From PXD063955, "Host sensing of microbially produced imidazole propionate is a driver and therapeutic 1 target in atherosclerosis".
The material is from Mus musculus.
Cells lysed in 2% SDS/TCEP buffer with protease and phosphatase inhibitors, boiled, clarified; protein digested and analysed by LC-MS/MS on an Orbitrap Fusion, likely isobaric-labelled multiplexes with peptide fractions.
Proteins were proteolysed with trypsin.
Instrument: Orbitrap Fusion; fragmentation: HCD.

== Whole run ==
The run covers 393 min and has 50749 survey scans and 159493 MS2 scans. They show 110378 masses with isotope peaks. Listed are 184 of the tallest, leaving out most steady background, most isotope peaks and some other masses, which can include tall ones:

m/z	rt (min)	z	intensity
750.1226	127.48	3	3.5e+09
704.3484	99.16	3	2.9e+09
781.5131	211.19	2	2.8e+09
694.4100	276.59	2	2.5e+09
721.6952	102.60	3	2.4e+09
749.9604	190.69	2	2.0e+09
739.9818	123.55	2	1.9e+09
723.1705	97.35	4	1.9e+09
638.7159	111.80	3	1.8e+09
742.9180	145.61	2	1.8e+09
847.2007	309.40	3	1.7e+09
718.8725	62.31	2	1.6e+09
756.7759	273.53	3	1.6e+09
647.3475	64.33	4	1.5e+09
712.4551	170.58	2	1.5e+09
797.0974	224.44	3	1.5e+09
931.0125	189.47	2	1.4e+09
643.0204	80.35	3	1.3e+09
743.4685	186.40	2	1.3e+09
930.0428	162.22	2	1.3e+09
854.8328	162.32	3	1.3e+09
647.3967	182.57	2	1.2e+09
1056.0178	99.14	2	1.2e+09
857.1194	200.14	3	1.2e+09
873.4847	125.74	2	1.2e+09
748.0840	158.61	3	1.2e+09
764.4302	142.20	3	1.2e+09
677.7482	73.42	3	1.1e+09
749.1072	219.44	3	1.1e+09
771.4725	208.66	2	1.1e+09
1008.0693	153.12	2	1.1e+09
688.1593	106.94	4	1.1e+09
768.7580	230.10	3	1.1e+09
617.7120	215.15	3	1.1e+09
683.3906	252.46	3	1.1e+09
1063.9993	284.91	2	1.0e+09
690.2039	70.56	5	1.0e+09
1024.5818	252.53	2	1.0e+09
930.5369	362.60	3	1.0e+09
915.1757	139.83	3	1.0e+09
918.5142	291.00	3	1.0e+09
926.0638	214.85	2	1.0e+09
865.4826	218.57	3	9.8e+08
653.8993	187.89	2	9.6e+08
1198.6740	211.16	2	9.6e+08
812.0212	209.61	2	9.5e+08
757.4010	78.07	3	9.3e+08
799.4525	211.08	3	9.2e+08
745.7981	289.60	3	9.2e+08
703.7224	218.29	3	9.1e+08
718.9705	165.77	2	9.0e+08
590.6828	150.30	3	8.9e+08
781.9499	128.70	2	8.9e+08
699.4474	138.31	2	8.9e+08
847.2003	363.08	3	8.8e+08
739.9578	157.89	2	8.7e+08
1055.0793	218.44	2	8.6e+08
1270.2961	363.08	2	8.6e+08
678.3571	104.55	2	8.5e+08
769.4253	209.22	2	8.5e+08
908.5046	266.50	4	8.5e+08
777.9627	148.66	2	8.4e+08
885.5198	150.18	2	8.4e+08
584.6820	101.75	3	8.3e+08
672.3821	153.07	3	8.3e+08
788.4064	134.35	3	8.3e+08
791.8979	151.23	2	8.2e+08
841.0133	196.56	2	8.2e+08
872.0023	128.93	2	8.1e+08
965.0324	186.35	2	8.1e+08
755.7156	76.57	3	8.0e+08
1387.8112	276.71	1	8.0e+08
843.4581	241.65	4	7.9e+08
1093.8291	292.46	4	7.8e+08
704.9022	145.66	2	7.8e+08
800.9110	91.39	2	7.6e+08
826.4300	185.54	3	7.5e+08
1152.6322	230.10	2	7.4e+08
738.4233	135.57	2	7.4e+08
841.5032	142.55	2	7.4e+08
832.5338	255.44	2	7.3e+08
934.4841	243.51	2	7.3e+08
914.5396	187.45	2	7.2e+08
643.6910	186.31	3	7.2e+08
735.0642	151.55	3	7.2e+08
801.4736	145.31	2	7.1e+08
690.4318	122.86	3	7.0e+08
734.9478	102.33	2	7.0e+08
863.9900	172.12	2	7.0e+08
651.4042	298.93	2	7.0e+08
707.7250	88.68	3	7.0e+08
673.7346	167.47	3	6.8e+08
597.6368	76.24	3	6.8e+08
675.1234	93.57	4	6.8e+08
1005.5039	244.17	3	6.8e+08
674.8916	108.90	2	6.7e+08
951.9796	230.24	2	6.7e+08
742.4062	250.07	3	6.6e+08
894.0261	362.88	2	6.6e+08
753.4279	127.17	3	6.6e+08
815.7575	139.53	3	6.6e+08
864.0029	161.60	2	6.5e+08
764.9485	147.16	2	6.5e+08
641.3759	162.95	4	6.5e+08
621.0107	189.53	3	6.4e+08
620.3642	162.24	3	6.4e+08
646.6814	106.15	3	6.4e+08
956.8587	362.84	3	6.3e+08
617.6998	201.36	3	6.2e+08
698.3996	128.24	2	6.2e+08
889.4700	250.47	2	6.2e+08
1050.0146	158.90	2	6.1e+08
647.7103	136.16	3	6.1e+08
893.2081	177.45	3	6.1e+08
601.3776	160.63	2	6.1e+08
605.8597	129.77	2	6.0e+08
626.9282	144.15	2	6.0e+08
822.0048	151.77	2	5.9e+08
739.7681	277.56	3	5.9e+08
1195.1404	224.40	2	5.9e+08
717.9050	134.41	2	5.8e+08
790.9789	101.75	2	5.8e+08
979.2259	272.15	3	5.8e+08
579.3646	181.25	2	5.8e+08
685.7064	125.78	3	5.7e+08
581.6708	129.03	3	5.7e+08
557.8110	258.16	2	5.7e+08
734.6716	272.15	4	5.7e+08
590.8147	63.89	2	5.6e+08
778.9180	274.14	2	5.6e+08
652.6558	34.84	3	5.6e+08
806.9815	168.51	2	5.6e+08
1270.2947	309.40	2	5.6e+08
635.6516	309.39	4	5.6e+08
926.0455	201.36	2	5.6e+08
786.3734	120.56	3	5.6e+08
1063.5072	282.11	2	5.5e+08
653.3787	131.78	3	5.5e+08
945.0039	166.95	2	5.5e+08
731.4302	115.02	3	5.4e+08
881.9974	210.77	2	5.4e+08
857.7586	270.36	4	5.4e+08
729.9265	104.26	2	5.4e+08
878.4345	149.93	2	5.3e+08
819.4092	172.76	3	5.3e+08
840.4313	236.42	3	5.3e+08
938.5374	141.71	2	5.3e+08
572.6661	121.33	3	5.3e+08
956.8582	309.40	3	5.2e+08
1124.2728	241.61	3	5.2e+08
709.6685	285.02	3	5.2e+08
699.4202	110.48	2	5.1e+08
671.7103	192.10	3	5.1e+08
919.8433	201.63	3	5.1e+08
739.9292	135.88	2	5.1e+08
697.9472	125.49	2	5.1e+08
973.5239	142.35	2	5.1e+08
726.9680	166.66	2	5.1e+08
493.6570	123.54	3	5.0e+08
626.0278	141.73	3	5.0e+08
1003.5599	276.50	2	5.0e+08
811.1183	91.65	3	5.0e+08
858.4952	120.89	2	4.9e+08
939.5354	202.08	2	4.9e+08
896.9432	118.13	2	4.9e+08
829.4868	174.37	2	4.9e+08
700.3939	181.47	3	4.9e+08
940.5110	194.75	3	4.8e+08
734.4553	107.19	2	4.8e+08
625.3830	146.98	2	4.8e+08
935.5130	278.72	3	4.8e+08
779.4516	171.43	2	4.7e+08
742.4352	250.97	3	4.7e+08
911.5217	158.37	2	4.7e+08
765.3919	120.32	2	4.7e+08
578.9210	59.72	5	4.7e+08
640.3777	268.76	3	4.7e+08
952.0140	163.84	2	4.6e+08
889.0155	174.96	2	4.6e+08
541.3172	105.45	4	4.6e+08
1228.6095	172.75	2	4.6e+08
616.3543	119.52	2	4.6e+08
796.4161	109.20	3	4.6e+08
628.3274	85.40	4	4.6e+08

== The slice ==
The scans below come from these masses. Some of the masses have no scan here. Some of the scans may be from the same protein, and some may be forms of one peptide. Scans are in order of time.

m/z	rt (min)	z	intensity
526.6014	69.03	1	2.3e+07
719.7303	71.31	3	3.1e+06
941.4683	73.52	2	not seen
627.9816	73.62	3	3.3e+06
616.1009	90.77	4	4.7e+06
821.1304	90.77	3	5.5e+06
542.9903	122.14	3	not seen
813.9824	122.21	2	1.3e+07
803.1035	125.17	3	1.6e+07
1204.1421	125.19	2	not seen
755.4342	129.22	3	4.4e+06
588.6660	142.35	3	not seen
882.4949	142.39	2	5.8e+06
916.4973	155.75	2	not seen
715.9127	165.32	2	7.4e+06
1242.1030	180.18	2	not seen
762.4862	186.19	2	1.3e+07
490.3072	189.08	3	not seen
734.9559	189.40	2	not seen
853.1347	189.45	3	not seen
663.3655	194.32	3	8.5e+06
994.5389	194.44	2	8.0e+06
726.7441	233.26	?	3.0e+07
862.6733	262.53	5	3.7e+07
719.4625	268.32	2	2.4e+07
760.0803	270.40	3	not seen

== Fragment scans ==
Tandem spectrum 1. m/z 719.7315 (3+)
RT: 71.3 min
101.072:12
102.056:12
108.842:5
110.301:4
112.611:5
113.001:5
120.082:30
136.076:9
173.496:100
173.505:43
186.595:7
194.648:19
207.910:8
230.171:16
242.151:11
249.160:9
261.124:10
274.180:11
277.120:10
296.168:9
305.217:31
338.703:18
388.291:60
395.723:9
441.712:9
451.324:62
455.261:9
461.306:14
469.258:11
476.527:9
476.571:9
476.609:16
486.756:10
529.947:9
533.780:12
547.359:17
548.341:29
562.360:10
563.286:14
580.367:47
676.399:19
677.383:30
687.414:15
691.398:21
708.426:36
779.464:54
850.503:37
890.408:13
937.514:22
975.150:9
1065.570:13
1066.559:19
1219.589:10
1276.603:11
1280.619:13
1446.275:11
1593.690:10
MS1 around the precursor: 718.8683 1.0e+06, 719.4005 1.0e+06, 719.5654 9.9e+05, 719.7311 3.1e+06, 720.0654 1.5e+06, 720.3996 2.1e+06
Labelled peaks: 101.072 Q immonium, 102.056 E immonium, 120.082 F immonium, 274.180 b2++, 305.217 intact tag, 338.703 b3++, 395.723 b4++, 451.324 y1, 469.258 b5++, 533.780 b6++, 547.359 b2, 562.360 y2-H2O, 580.367 y2, 676.399 b3, 691.398 y3-NH3, 708.426 y3, 779.464 y4, 850.503 y5, 937.514 b5, 1066.559 b6
Match: NK(tmtpro)ENFELQAAQEK(tmtpro)
Estimated probability: 0.99
Competing matches: -
Protein: Ankyrin repeat domain-containing protein 17 (Ankrd17, Q99NH0)

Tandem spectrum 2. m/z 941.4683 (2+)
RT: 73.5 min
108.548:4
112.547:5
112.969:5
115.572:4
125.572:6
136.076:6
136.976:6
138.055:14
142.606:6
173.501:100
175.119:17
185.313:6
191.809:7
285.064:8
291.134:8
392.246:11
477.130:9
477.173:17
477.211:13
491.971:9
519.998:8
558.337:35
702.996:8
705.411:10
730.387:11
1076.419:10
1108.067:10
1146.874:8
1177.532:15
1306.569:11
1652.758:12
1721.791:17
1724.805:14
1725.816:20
Labelled peaks: 175.119 y1, 392.246 b1, 558.337 y5, 705.411 b4, 730.387 y7, 1177.532 y11, 1306.569 y12
Match: (tmtpro)-SLAEAC(cam)SEGDVNAVR
Estimated probability: 0.90
Competing matches: -
Protein: Ankyrin repeat domain-containing protein 17 (Ankrd17, Q99NH0)

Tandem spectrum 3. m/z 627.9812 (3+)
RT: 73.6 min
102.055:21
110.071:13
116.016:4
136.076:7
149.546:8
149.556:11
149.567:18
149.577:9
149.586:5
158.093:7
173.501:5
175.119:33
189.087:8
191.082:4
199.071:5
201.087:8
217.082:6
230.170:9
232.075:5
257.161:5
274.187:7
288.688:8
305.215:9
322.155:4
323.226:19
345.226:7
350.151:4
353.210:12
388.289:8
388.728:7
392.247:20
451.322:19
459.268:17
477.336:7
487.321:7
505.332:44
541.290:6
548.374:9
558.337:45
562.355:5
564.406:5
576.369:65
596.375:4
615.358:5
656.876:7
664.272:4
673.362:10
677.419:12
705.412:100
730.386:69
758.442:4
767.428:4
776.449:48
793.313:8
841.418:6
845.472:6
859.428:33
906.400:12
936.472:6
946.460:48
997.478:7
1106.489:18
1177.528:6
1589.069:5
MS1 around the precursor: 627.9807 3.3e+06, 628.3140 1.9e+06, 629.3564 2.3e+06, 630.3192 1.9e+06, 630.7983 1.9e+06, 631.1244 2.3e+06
Same neutral mass as scan 2, in a different charge state and at about the same time. Recurring here: scan 2's b1, b4, y1, y5, y7 and y11.
Labelled peaks: 102.055 E immonium, 158.093 y1-NH3, 175.119 y1, 189.087 internal SE-CO, 199.071 internal SE-H2O, 201.087 internal AE, 217.082 internal SE, 232.075 internal AC(cam), 257.161 y2-NH3, 274.187 y2, 305.215 intact tag, 345.226 y3, 392.247 b1, 459.268 y4, 477.336 a2, 487.321 b2-H2O, 505.332 b2, 548.374 a3, 558.337 y5, 576.369 b3, 673.362 y6, 677.419 a4, 705.412 b4, 730.386 y7, 758.442 b5-H2O, 776.449 b5, 841.418 y8-H2O, 859.428 y8, 936.472 b6, 946.460 y9, 1106.489 y10, 1177.528 y11
Match: (tmtpro)-SLAEAC(cam)SEGDVNAVR
Estimated probability: 0.99
Competing matches: -
Protein: Ankyrin repeat domain-containing protein 17 (Ankrd17, Q99NH0)

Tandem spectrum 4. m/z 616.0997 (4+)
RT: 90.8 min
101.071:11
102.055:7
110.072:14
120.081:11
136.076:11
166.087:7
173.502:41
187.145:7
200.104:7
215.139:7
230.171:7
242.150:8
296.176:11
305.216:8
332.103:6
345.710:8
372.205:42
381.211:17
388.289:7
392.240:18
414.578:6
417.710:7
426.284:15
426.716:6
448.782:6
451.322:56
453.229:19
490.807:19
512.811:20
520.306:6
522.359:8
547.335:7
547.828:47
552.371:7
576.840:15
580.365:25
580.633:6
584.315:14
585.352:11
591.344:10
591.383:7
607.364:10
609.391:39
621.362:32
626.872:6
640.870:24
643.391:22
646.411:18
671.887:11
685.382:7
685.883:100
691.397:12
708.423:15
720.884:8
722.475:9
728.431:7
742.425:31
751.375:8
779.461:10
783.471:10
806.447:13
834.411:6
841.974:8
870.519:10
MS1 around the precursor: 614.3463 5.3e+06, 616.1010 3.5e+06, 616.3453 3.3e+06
Relative to scan 1, this peptide measures about 304.20 Da heavier. Shared peaks include scan 1's y1, y2, y3 and y4. Shifted by that mass, divided by the ion's charge: scan 1's b2++ to 426.284, b3++ to 490.807, b4++ to 547.828, b5++ to 621.362, b6++ to 685.883.
Labelled peaks: 101.071 Q immonium, 102.055 E immonium, 120.081 F immonium, 200.104 internal QA, 242.150 internal LQ, 305.216 intact tag, 345.710 y3-H2O++, 426.284 b2++, 451.322 y1, 490.807 b3++, 547.828 b4++, 580.365 y2, 621.362 b5++, 685.883 b6++, 691.397 y3-NH3, 708.423 y3, 742.425 b7++, 779.461 y4, 841.974 b9++
Match: (tmtpro)-NK(tmtpro)ENFELQAAQEK(tmtpro)
Estimated probability: 0.99
Competing matches: -
Protein: Ankyrin repeat domain-containing protein 17 (Ankrd17, Q99NH0)
Likely co-fragmented peptide: (tmtpro)-EIVHIQAGQC(cam)GNQIGTK(tmtpro) (4+), giving 552.371 y2, 609.391 y3, 646.411 b3, 722.475 y4, 783.471 b4

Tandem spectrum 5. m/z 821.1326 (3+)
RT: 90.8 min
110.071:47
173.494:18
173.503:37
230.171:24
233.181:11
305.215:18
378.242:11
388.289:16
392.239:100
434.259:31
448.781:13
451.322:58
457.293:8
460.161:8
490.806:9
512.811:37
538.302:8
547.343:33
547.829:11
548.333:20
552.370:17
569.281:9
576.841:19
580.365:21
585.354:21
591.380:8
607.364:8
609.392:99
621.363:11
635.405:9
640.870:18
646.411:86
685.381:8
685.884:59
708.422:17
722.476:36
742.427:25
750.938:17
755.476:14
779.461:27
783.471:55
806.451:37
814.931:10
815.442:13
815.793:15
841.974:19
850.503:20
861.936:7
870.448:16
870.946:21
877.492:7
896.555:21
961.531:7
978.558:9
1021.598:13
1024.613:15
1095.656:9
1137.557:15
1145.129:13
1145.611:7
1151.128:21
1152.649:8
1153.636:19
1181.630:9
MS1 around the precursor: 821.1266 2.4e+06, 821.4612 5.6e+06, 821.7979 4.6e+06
The same neutral mass as scan 4, at another charge and at about the same time. Recurring here: scan 4's b5++, b6++, b7++, b9++, y1, y2, y3 and y4.
Labelled peaks: 305.215 intact tag, 451.322 y1, 490.806 b3++, 547.829 b4++, 580.365 y2, 621.363 b5++, 685.884 b6++, 708.422 y3, 742.427 b7++, 779.461 y4, 806.451 b8++, 841.974 b9++, 850.503 y5, 877.492 b10++, 961.531 y6-NH3, 978.558 y6
Match: (tmtpro)-NK(tmtpro)ENFELQAAQEK(tmtpro)
Estimated probability: 0.99
Competing matches: -
Protein: Ankyrin repeat domain-containing protein 17 (Ankrd17, Q99NH0)
Likely co-fragmented peptide: (tmtpro)-EIVHIQAGQC(cam)GNQIGTK(tmtpro) (3+), giving 547.343 b2, 552.370 y2, 609.392 y3, 646.411 b3, 722.476 y4, 783.471 b4, 896.555 b5, 1021.598 y7, 1024.613 b6, 1095.656 b7, 1181.630 y8

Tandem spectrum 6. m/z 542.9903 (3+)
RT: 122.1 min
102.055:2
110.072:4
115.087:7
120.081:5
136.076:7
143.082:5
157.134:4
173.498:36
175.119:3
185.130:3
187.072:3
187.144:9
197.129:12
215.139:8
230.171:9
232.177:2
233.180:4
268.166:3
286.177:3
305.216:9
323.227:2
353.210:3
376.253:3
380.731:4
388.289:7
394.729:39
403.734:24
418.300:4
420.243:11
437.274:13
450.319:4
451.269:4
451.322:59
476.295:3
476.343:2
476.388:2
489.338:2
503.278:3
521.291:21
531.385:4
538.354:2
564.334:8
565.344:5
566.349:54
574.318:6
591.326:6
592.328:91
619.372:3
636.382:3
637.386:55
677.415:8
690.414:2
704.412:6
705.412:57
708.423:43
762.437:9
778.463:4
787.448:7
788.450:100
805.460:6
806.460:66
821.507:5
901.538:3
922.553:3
Labelled peaks: 115.087 internal AA-CO, 143.082 internal AA, 157.134 internal AL-CO, 185.130 internal AL, 187.072 internal AD, 187.144 internal LT-CO, 197.129 internal LT-H2O, 215.139 internal LT, 268.166 internal TAL-H2O, 286.177 internal TAL, 305.216 intact tag, 420.243 b1, 451.322 y1, 503.278 b2-H2O, 521.291 b2, 564.334 a3, 566.349 y2, 574.318 b3-H2O, 592.328 b3, 619.372 y3-H2O, 637.386 y3, 677.415 a4, 690.414 y4-H2O, 705.412 b4, 708.423 y4, 778.463 a5, 788.450 b5-H2O, 806.460 b5, 821.507 y5, 901.538 b6-H2O, 922.553 y6
Match: (tmtpro)-DTALTIAADK(tmtpro)
Estimated probability: 0.99
Competing matches: -
Protein: Ankyrin repeat domain-containing protein 17 (Ankrd17, Q99NH0)

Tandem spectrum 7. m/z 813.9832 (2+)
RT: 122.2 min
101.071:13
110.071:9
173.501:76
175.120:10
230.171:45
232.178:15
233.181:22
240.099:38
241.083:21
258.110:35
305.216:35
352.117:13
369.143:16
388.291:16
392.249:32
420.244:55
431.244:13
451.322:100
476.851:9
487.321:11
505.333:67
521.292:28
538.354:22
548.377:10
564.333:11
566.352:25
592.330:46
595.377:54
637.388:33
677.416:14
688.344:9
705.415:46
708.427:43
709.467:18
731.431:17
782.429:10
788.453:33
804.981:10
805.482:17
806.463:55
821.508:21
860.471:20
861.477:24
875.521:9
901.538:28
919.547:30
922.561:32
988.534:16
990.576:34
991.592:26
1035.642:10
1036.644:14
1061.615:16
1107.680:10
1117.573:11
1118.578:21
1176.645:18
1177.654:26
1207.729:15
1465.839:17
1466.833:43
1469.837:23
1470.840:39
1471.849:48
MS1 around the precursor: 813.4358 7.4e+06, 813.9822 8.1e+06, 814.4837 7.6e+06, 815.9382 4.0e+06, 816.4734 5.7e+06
Same neutral mass as scan 6, at another charge and at about the same time. Shared peaks include scan 6's b4, b5, y1, y2, y3, y4, y5 and y6.
Labelled peaks: 258.110 internal AAD, 305.216 intact tag, 392.249 a1, 420.244 b1, 451.322 y1, 521.292 b2, 564.333 a3, 566.352 y2, 592.330 b3, 637.388 y3, 677.416 a4, 705.415 b4, 708.427 y4, 788.453 b5-H2O, 804.981 p-H2O++, 805.482 p-H2O++ isotope, 806.463 b5, 821.508 y5, 901.538 b6-H2O, 919.547 b6, 922.561 y6, 990.576 b7, 1035.642 y7, 1061.615 b8, 1176.645 b9, 1177.654 b9 isotope, 1207.729 y9
Match: (tmtpro)-DTALTIAADK(tmtpro)
Estimated probability: 0.99
Competing matches: -
Protein: Ankyrin repeat domain-containing protein 17 (Ankrd17, Q99NH0)

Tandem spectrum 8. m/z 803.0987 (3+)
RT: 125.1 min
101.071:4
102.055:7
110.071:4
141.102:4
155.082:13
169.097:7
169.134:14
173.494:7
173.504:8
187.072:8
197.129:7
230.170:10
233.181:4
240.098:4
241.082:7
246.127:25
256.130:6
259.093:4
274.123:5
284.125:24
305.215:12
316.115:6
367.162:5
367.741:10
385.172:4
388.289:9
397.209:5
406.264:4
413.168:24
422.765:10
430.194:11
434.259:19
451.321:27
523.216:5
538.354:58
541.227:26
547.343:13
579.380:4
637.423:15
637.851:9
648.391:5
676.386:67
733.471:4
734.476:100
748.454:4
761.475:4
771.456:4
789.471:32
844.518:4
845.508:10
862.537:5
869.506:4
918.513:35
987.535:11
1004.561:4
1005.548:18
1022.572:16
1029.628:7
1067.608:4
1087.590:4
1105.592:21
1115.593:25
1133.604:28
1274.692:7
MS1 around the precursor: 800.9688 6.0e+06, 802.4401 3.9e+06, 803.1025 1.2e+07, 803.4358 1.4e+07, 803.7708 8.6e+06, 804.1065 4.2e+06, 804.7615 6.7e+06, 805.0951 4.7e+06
Labelled peaks: 101.071 Q immonium, 102.055 E immonium, 155.082 internal PG, 169.134 internal PV-CO, 187.072 internal GE, 197.129 internal PV, 241.082 internal EE-H2O, 259.093 internal EE, 284.125 internal PGE, 305.215 intact tag, 316.115 internal GEE, 367.741 y4++, 406.264 a1, 413.168 internal PGEE, 422.765 y5-H2O++, 434.259 b1, 451.321 y1, 538.354 y2, 541.227 internal PGEEQ, 547.343 b2, 637.423 y3, 637.851 y9++, 648.391 a3, 676.386 b3, 734.476 y4, 761.475 a4, 771.456 b4-H2O, 789.471 b4, 844.518 y5-H2O, 845.508 y5-NH3, 862.537 y5, 918.513 b5, 1005.548 b6, 1115.593 b7-H2O, 1133.604 b7, 1274.692 y9
Match: (tmtpro)-ELEIESQPGEEQPVSK(tmtpro)
Estimated probability: 0.99
Competing matches: -
Protein: U3 small nucleolar RNA-associated protein 6 homolog (Utp6, Q8VCY6)

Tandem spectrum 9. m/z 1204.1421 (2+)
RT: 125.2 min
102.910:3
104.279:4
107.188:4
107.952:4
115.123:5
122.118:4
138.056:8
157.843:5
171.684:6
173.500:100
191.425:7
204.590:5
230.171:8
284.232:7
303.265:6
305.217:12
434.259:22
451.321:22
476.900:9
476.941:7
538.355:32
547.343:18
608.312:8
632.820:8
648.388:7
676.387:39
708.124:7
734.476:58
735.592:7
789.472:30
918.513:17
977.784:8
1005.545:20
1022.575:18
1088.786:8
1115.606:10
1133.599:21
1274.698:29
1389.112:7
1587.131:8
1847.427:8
Same neutral mass as scan 8, in a different charge state and at about the same time. The peaks in common include that scan's b4, b5, b6, b7, y1, y2, y4 and y9.
Labelled peaks: 305.217 intact tag, 434.259 b1, 451.321 y1, 538.355 y2, 547.343 b2, 648.388 a3, 676.387 b3, 734.476 y4, 789.472 b4, 918.513 b5, 1005.545 b6, 1133.599 b7, 1274.698 y9
Match: (tmtpro)-ELEIESQPGEEQPVSK(tmtpro)
Estimated probability: 0.99
Competing matches: -
Protein: U3 small nucleolar RNA-associated protein 6 homolog (Utp6, Q8VCY6)

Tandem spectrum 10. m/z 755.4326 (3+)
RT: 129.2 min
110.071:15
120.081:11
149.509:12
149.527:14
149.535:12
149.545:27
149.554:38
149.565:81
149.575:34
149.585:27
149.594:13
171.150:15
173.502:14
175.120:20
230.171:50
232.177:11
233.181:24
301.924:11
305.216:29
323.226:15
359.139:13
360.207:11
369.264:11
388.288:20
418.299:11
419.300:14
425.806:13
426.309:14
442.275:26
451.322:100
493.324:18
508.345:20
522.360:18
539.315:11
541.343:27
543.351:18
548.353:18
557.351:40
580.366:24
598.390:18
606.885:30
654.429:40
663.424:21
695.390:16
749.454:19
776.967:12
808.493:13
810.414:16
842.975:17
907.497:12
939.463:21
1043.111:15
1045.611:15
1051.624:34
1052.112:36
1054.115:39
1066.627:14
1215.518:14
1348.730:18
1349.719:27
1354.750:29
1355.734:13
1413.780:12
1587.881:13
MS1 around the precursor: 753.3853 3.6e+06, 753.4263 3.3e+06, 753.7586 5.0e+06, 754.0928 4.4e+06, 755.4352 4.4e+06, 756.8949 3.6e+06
Labelled peaks: 120.081 F immonium, 305.216 intact tag, 369.264 b1++, 451.322 y1, 493.324 b3++, 548.353 b4-H2O++, 557.351 b4++, 580.366 y2, 606.885 b5++, 654.429 b6-H2O++, 663.424 b6++, 695.390 y3, 810.414 y4, 842.975 b9++, 907.497 b10++, 939.463 y5
Match: (tmtpro)-K(tmtpro)FTQVLEDDEK(tmtpro)
Estimated probability: 0.90
Competing matches: -
Protein: Sister chromatid cohesion protein PDS5 homolog B (Pds5b, Q4VA53)

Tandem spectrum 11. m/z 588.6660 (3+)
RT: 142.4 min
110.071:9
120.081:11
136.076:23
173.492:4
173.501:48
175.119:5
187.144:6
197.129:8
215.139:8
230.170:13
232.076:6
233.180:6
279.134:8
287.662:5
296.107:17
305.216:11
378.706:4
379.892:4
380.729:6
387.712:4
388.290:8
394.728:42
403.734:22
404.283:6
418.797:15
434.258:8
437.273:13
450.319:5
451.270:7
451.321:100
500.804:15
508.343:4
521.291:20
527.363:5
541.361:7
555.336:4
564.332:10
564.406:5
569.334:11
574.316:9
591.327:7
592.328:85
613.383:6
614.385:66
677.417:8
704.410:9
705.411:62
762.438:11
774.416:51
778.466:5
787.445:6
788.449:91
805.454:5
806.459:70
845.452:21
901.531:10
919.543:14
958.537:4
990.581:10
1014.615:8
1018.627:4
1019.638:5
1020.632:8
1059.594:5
Labelled peaks: 136.076 Y immonium, 187.144 internal LT-CO, 197.129 internal LT-H2O, 215.139 internal LT, 232.076 internal AC(cam), 305.216 intact tag, 387.712 y3++, 434.258 b1, 451.321 y1, 521.291 b2, 564.332 a3, 574.316 b3-H2O, 592.328 b3, 614.385 y2, 677.417 a4, 705.411 b4, 774.416 y3, 778.466 a5, 788.449 b5-H2O, 806.459 b5, 845.452 y4, 901.531 b6-H2O, 919.543 b6, 958.537 y5, 990.581 b7, 1059.594 y6
Match: (tmtpro)-ESALTLAC(cam)YK(tmtpro)
Estimated probability: 0.99
Competing matches: -
Protein: Ankyrin repeat domain-containing protein 17 (Ankrd17, Q99NH0)

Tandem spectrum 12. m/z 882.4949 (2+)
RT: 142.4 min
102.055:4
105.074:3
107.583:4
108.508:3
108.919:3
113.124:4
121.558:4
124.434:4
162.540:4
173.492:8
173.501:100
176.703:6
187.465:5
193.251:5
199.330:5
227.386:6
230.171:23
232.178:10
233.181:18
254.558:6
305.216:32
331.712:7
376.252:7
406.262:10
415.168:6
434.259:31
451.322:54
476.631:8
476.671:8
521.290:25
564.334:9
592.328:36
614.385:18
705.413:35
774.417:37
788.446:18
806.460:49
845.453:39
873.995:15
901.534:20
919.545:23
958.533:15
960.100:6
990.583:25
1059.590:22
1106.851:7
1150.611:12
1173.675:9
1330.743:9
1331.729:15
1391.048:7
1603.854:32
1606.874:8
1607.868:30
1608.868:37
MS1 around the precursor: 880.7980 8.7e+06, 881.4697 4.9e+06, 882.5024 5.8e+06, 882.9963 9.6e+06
Same neutral mass as scan 11, in a different charge state and at about the same time. Shared peaks include that scan's b6, b7, y1, y2, y3, y4, y5 and y6.
Labelled peaks: 102.055 E immonium, 305.216 intact tag, 406.262 a1, 434.259 b1, 451.322 y1, 521.290 b2, 564.334 a3, 592.328 b3, 614.385 y2, 705.413 b4, 774.417 y3, 788.446 b5-H2O, 806.460 b5, 845.453 y4, 901.534 b6-H2O, 919.545 b6, 958.533 y5, 990.583 b7, 1059.590 y6, 1150.611 b8, 1330.743 y9
Match: (tmtpro)-ESALTLAC(cam)YK(tmtpro)
Estimated probability: 0.99
Competing matches: -
Protein: Ankyrin repeat domain-containing protein 17 (Ankrd17, Q99NH0)

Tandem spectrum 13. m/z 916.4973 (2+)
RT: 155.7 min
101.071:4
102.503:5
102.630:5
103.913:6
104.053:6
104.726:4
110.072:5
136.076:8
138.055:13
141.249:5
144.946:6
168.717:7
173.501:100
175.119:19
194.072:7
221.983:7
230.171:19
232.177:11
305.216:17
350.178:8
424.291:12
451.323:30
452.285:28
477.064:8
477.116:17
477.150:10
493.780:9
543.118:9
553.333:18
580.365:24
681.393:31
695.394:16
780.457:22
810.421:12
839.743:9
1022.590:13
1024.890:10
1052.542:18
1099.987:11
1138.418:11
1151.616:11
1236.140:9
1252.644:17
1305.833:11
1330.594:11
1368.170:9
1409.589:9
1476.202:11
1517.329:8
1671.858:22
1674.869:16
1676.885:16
Against scan 10, this peptide measures about 432.30 Da lighter. The peaks in common include that scan's y1, y2, y3 and y4.
Labelled peaks: 101.071 Q immonium, 305.216 intact tag, 424.291 a1, 451.323 y1, 452.285 b1, 553.333 b2, 580.365 y2, 681.393 b3, 695.394 y3, 780.457 b4, 810.421 y4, 1022.590 b6, 1052.542 y6, 1151.616 y7, 1252.644 b8
Match: (tmtpro)-FTQVLEDDEK(tmtpro)
Estimated probability: 0.99
Competing matches: -
Protein: Sister chromatid cohesion protein PDS5 homolog B (Pds5b, Q4VA53)

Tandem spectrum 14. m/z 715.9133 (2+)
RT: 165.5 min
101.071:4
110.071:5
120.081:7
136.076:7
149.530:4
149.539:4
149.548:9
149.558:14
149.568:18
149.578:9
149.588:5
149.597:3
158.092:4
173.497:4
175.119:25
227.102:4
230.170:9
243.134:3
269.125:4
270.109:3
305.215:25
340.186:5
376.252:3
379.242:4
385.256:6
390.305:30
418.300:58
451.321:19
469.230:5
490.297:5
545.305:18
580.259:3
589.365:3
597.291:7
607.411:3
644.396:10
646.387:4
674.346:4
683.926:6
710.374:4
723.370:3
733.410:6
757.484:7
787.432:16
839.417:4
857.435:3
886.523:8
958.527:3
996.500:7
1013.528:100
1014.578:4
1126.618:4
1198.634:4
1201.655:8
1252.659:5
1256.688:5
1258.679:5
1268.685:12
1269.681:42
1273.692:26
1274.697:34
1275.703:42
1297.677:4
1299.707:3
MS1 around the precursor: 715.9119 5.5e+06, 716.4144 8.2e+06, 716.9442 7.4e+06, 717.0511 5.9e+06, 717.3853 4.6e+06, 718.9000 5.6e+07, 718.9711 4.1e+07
Labelled peaks: 101.071 Q immonium, 158.092 y1-NH3, 175.119 y1, 227.102 internal PE, 243.134 internal EL, 305.215 intact tag, 340.186 internal PEL, 390.305 a1, 418.300 b1, 469.230 internal PELE, 545.305 y4, 597.291 internal PELEQ, 644.396 b3, 674.346 y5, 710.374 internal PELEQL, 757.484 b4, 787.432 y6, 886.523 b5, 996.500 y8-NH3, 1013.528 y8, 1014.578 b6
Match: (tmtpro)-IPELEQLER
Estimated probability: 0.99
Competing matches: -
Protein: U3 small nucleolar RNA-associated protein 6 homolog (Utp6, Q8VCY6)

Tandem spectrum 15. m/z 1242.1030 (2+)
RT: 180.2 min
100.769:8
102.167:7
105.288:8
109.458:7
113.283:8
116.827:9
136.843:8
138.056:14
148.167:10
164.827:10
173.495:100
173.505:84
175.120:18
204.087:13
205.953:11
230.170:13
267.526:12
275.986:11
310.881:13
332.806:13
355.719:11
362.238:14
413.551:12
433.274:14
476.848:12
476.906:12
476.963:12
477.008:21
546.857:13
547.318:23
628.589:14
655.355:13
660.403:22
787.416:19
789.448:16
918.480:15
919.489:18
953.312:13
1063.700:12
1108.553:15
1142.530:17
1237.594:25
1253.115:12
Labelled peaks: 175.120 y1, 362.238 b1, 433.274 b2, 547.318 b3, 660.403 b4, 787.416 y7, 789.448 b5, 1108.553 y10, 1237.594 y11
Match: (tmtpro)-GANLEEVNDEGYTPLMEAAR
Estimated probability: 0.99
Competing matches: -
Protein: a variant or close relative of Ankyrin repeat domain-containing protein 17 (Ankrd17, Q99NH0)

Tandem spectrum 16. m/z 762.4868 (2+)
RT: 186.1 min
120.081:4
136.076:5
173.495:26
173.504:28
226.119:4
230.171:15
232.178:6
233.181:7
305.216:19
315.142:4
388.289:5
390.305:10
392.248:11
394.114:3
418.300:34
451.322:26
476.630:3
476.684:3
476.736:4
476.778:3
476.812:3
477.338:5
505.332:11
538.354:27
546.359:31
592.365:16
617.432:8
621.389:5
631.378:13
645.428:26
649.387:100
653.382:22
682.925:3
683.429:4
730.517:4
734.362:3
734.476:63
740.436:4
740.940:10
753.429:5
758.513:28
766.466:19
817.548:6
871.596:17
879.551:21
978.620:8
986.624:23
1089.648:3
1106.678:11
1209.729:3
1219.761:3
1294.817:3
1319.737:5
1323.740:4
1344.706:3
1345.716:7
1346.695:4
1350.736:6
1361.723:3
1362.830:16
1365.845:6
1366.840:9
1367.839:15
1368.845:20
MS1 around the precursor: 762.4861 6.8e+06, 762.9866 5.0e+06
Labelled peaks: 305.216 intact tag, 390.305 a1, 418.300 b1, 451.322 y1, 538.354 y2, 546.359 b2, 617.432 a3, 645.428 b3, 653.382 y3, 730.517 a4, 758.513 b4, 766.466 y4, 871.596 b5, 879.551 y5, 978.620 y6, 986.624 b6, 1089.648 y7-NH3, 1106.678 y7
Match: (tmtpro)-LQVLIDSK(tmtpro)
Estimated probability: 0.99
Competing matches: -
Protein: U3 small nucleolar RNA-associated protein 6 homolog (Utp6, Q8VCY6)

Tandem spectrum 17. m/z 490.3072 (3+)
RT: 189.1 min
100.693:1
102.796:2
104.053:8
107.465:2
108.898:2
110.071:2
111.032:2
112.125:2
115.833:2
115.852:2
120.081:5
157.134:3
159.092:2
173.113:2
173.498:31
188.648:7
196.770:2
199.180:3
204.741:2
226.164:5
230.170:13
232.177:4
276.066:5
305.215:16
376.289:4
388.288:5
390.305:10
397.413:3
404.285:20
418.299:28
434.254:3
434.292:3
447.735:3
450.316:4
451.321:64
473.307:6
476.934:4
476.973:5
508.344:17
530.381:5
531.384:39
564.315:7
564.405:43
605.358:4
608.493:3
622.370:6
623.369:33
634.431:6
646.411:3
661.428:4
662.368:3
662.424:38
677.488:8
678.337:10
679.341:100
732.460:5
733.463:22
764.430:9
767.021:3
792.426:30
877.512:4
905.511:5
Labelled peaks: 226.164 y1++, 276.066 internal C(cam)D, 305.215 intact tag, 376.289 a1, 404.285 b1, 434.292 y1-NH3, 451.321 y1, 564.315 b2, 564.405 y2, 677.488 y3, 679.341 b3, 764.430 a4, 792.426 b4, 877.512 a5, 905.511 b5
Match: (tmtpro)-VC(cam)DLLLK(tmtpro)
Estimated probability: 0.98
Competing matches: -
Protein: Ankyrin repeat domain-containing protein 17 (Ankrd17, Q99NH0)

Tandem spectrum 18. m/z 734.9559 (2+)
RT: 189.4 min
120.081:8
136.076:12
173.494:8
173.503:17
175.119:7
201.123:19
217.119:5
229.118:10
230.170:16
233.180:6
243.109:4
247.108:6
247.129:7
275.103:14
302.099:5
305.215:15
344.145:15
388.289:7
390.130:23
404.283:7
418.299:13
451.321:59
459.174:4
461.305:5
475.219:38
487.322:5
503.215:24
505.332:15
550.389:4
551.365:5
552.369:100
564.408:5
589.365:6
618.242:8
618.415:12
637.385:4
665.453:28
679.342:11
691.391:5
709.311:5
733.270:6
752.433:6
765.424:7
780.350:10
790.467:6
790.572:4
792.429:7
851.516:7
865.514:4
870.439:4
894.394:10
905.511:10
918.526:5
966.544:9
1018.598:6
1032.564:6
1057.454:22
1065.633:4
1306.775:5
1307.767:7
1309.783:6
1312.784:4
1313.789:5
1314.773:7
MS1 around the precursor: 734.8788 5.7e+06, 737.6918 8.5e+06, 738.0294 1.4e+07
Same neutral mass as scan 17, at another charge and at about the same time. Recurring here: that scan's b1, b3, b4, b5, y1 and y2.
Labelled peaks: 305.215 intact tag, 404.283 b1, 451.321 y1, 564.408 y2, 679.342 b3, 790.572 y4, 792.429 b4, 905.511 b5, 1018.598 b6, 1065.633 y6
Match: (tmtpro)-VC(cam)DLLLK(tmtpro)
Estimated probability: 0.95
Competing matches: -
Protein: Ankyrin repeat domain-containing protein 17 (Ankrd17, Q99NH0)

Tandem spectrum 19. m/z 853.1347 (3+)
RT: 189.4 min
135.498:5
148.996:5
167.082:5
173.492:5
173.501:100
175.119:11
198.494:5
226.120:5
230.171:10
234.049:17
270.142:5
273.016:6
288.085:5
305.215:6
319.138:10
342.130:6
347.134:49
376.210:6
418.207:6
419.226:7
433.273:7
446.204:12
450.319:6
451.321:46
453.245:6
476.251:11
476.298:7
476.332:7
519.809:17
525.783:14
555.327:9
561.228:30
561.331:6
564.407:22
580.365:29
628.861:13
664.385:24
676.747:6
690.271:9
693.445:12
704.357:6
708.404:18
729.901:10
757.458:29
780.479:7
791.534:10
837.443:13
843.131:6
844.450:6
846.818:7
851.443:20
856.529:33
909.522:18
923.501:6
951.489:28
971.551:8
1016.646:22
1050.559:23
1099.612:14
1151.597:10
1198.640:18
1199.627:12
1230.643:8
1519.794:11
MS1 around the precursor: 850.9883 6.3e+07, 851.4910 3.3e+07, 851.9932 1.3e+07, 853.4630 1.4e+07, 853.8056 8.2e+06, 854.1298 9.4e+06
Labelled peaks: 175.119 y1, 305.215 intact tag, 519.809 b4++, 555.327 b5++, 628.861 b6++, 664.385 b7++, 729.901 b8++, 757.458 y7, 791.534 b2-NH3, 851.443 b10++, 856.529 y8, 971.551 y9, 1099.612 y10, 1230.643 y11, 1519.794 y14
Match: (tmtpro)-AK(tmtpro)DDAFAMQDVPLSSVVR
Estimated probability: 0.99
Competing matches: -
Protein: Large ribosomal subunit protein uL11m (Mrpl11, Q9CQF0)

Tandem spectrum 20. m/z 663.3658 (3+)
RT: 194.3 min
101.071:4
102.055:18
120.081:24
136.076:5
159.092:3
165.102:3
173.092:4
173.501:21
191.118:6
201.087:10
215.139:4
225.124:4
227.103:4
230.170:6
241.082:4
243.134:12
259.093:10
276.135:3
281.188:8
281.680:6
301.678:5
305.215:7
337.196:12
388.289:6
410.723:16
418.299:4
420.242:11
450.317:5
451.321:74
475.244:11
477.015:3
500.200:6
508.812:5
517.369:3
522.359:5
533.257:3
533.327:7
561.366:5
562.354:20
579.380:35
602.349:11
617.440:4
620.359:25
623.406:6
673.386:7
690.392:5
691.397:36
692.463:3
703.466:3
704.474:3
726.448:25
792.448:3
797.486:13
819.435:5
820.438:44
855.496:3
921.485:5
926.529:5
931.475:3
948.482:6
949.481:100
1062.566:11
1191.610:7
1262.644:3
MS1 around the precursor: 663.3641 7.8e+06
Labelled peaks: 101.071 Q immonium, 102.055 E immonium, 120.081 F immonium, 173.092 internal AE-CO, 201.087 internal AE, 215.139 internal EL-CO, 225.124 internal EL-H2O, 241.082 internal EE-H2O, 243.134 internal EL, 259.093 internal EE, 276.135 internal FQ, 281.680 y2-NH3++, 305.215 intact tag, 420.242 b1, 451.321 y1, 533.327 b2, 561.366 y2-H2O, 562.354 y2-NH3, 579.380 y2, 602.349 b3-H2O, 620.359 b3, 673.386 b4-H2O, 691.397 b4, 726.448 y3, 792.448 a5, 797.486 y4, 820.438 b5, 921.485 a6, 926.529 y5, 931.475 b6-H2O, 949.481 b6, 1062.566 b7, 1191.610 b8, 1262.644 b9
Match: (tmtpro)-DLSAEELEAFQK(tmtpro)
Estimated probability: 0.99
Competing matches: -
Protein: Large ribosomal subunit protein uL11m (Mrpl11, Q9CQF0)

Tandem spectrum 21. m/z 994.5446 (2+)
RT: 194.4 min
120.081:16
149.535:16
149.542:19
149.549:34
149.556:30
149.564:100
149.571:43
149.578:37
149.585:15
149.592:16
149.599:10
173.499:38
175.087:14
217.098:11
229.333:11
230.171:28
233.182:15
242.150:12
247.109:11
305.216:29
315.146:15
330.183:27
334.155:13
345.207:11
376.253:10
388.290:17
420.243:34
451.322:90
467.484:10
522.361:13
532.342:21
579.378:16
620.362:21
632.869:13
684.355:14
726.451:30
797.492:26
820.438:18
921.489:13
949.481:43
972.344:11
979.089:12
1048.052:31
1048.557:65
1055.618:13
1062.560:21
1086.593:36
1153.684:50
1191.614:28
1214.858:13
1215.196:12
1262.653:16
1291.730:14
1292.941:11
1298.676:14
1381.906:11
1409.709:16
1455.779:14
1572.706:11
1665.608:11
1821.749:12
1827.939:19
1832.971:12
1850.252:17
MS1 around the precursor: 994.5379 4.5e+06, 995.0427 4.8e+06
Same neutral mass as scan 20, at another charge and at about the same time. Recurring here: that scan's b6, b7, b8, b9, y1, y2, y3 and y4.
Labelled peaks: 120.081 F immonium, 305.216 intact tag, 420.243 b1, 451.322 y1, 579.378 y2, 620.362 b3, 726.451 y3, 797.492 y4, 820.438 b5, 921.489 a6, 949.481 b6, 1062.560 b7, 1191.614 b8, 1262.653 b9, 1409.709 b10, 1455.779 y10
Match: (tmtpro)-DLSAEELEAFQK(tmtpro)
Estimated probability: 0.99
Competing matches: -
Protein: Large ribosomal subunit protein uL11m (Mrpl11, Q9CQF0)

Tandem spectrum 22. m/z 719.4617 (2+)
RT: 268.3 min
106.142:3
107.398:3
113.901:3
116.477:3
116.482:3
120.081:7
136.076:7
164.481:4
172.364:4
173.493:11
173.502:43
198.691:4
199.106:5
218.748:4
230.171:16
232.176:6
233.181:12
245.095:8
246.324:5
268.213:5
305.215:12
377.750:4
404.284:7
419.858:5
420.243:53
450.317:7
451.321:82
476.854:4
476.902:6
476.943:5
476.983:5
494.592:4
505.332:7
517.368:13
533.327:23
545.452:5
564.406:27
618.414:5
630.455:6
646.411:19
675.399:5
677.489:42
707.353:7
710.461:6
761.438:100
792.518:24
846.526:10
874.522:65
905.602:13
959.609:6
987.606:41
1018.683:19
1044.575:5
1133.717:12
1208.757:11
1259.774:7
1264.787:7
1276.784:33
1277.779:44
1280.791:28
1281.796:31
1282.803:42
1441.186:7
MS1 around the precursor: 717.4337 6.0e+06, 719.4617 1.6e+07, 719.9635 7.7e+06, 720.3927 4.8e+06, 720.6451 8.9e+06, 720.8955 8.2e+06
Labelled peaks: 305.215 intact tag, 420.243 b1, 451.321 y1, 505.332 a2, 533.327 b2, 564.406 y2, 618.414 a3, 646.411 b3, 677.489 y3, 710.461 p-H2O++, 761.438 b4, 792.518 y4, 846.526 a5, 874.522 b5, 905.602 y5, 959.609 a6, 987.606 b6, 1018.683 y6
Match: (tmtpro)-DIIDIIK(tmtpro)
Estimated probability: 0.40
Competing matches: (tmtpro)-DLLDLIK(tmtpro), 0.40; (tmtpro)-DLLDIIK(tmtpro), 0.10; (tmtpro)-DILDLLK(tmtpro), 0.10
The sequence fits with Ile and with Leu.
Protein: Sister chromatid cohesion protein PDS5 homolog B (Pds5b, Q4VA53) (or a close relative)

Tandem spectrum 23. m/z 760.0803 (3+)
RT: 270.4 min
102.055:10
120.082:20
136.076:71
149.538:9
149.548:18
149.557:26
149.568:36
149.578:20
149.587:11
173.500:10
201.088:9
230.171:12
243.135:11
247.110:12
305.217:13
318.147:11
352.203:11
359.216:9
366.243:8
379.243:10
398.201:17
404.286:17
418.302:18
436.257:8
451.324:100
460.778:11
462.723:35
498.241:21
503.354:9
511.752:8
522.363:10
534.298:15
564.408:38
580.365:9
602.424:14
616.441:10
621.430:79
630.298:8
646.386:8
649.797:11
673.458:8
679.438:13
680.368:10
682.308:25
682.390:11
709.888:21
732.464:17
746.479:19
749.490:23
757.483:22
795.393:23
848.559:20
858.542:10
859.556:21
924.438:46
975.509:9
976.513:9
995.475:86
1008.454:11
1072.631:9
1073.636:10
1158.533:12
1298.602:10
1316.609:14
Labelled peaks: 102.055 E immonium, 136.076 Y immonium, 305.217 intact tag, 418.302 b1, 451.324 y1, 522.363 y2, 682.390 y3, 757.483 b4
Match: (tmtpro)-LPLEYM(ox)AIC(cam)ALC(cam)AK(tmtpro) as its M+1 isotope
Estimated probability: 0.60
Competing matches: -
Protein: Sister chromatid cohesion protein PDS5 homolog B (Pds5b, Q4VA53), if the peptide is right

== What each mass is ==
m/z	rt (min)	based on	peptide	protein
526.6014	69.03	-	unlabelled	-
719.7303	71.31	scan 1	NK(tmtpro)ENFELQAAQEK(tmtpro)	Ankrd17
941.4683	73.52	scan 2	(tmtpro)-SLAEAC(cam)SEGDVNAVR	Ankrd17
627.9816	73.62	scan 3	(tmtpro)-SLAEAC(cam)SEGDVNAVR	Ankrd17
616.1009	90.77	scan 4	(tmtpro)-NK(tmtpro)ENFELQAAQEK(tmtpro)	Ankrd17
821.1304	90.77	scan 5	(tmtpro)-NK(tmtpro)ENFELQAAQEK(tmtpro)	Ankrd17
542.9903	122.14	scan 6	(tmtpro)-DTALTIAADK(tmtpro)	Ankrd17
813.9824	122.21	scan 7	(tmtpro)-DTALTIAADK(tmtpro)	Ankrd17
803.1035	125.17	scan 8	(tmtpro)-ELEIESQPGEEQPVSK(tmtpro)	Utp6
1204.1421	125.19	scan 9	(tmtpro)-ELEIESQPGEEQPVSK(tmtpro)	Utp6
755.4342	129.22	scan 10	(tmtpro)-K(tmtpro)FTQVLEDDEK(tmtpro)	Pds5b
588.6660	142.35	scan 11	(tmtpro)-ESALTLAC(cam)YK(tmtpro)	Ankrd17
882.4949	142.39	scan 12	(tmtpro)-ESALTLAC(cam)YK(tmtpro)	Ankrd17
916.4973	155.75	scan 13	(tmtpro)-FTQVLEDDEK(tmtpro)	Pds5b
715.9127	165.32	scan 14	(tmtpro)-IPELEQLER	Utp6
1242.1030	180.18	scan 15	(tmtpro)-GANLEEVNDEGYTPLMEAAR	a variant or close relative of Ankrd17
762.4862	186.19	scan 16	(tmtpro)-LQVLIDSK(tmtpro)	Utp6
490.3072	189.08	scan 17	(tmtpro)-VC(cam)DLLLK(tmtpro)	Ankrd17
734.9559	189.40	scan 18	(tmtpro)-VC(cam)DLLLK(tmtpro)	Ankrd17
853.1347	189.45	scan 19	(tmtpro)-AK(tmtpro)DDAFAMQDVPLSSVVR	Mrpl11
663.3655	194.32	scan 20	(tmtpro)-DLSAEELEAFQK(tmtpro)	Mrpl11
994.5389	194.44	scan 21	(tmtpro)-DLSAEELEAFQK(tmtpro)	Mrpl11
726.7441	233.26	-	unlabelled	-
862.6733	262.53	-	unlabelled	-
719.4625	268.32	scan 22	(tmtpro)-DIIDIIK(tmtpro) (I or L uncertain)	Pds5b (or a close relative)
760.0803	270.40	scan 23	(tmtpro)-LPLEYM(ox)AIC(cam)ALC(cam)AK(tmtpro) as its M+1 isotope (uncertain)	Pds5b, if the peptide is right

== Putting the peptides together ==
- Scans 1, 2, 3, 4, 5, 6, 7, 11, 12, 15, 17 and 18: 6 peptides of Ankyrin repeat domain-containing protein 17 (Ankrd17, Q99NH0) or of its close relatives.
- Scans 8, 9, 14 and 16: 3 peptides of U3 small nucleolar RNA-associated protein 6 homolog (Utp6, Q8VCY6). These scans cover residues 13-21, 281-296 and 411-418 of its 597 residues.
- Scans 10, 13 and 22: 3 peptides of Sister chromatid cohesion protein PDS5 homolog B (Pds5b, Q4VA53). These scans cover residues 508-514 and 548-558 of its 1446 residues. 1 of the peptides could also come from a close relative. Scan 23 may belong here too.
- Scans 19, 20 and 21: 2 peptides of Large ribosomal subunit protein uL11m (Mrpl11, Q9CQF0). These scans cover residues 125-142 and 158-169 of its 192 residues.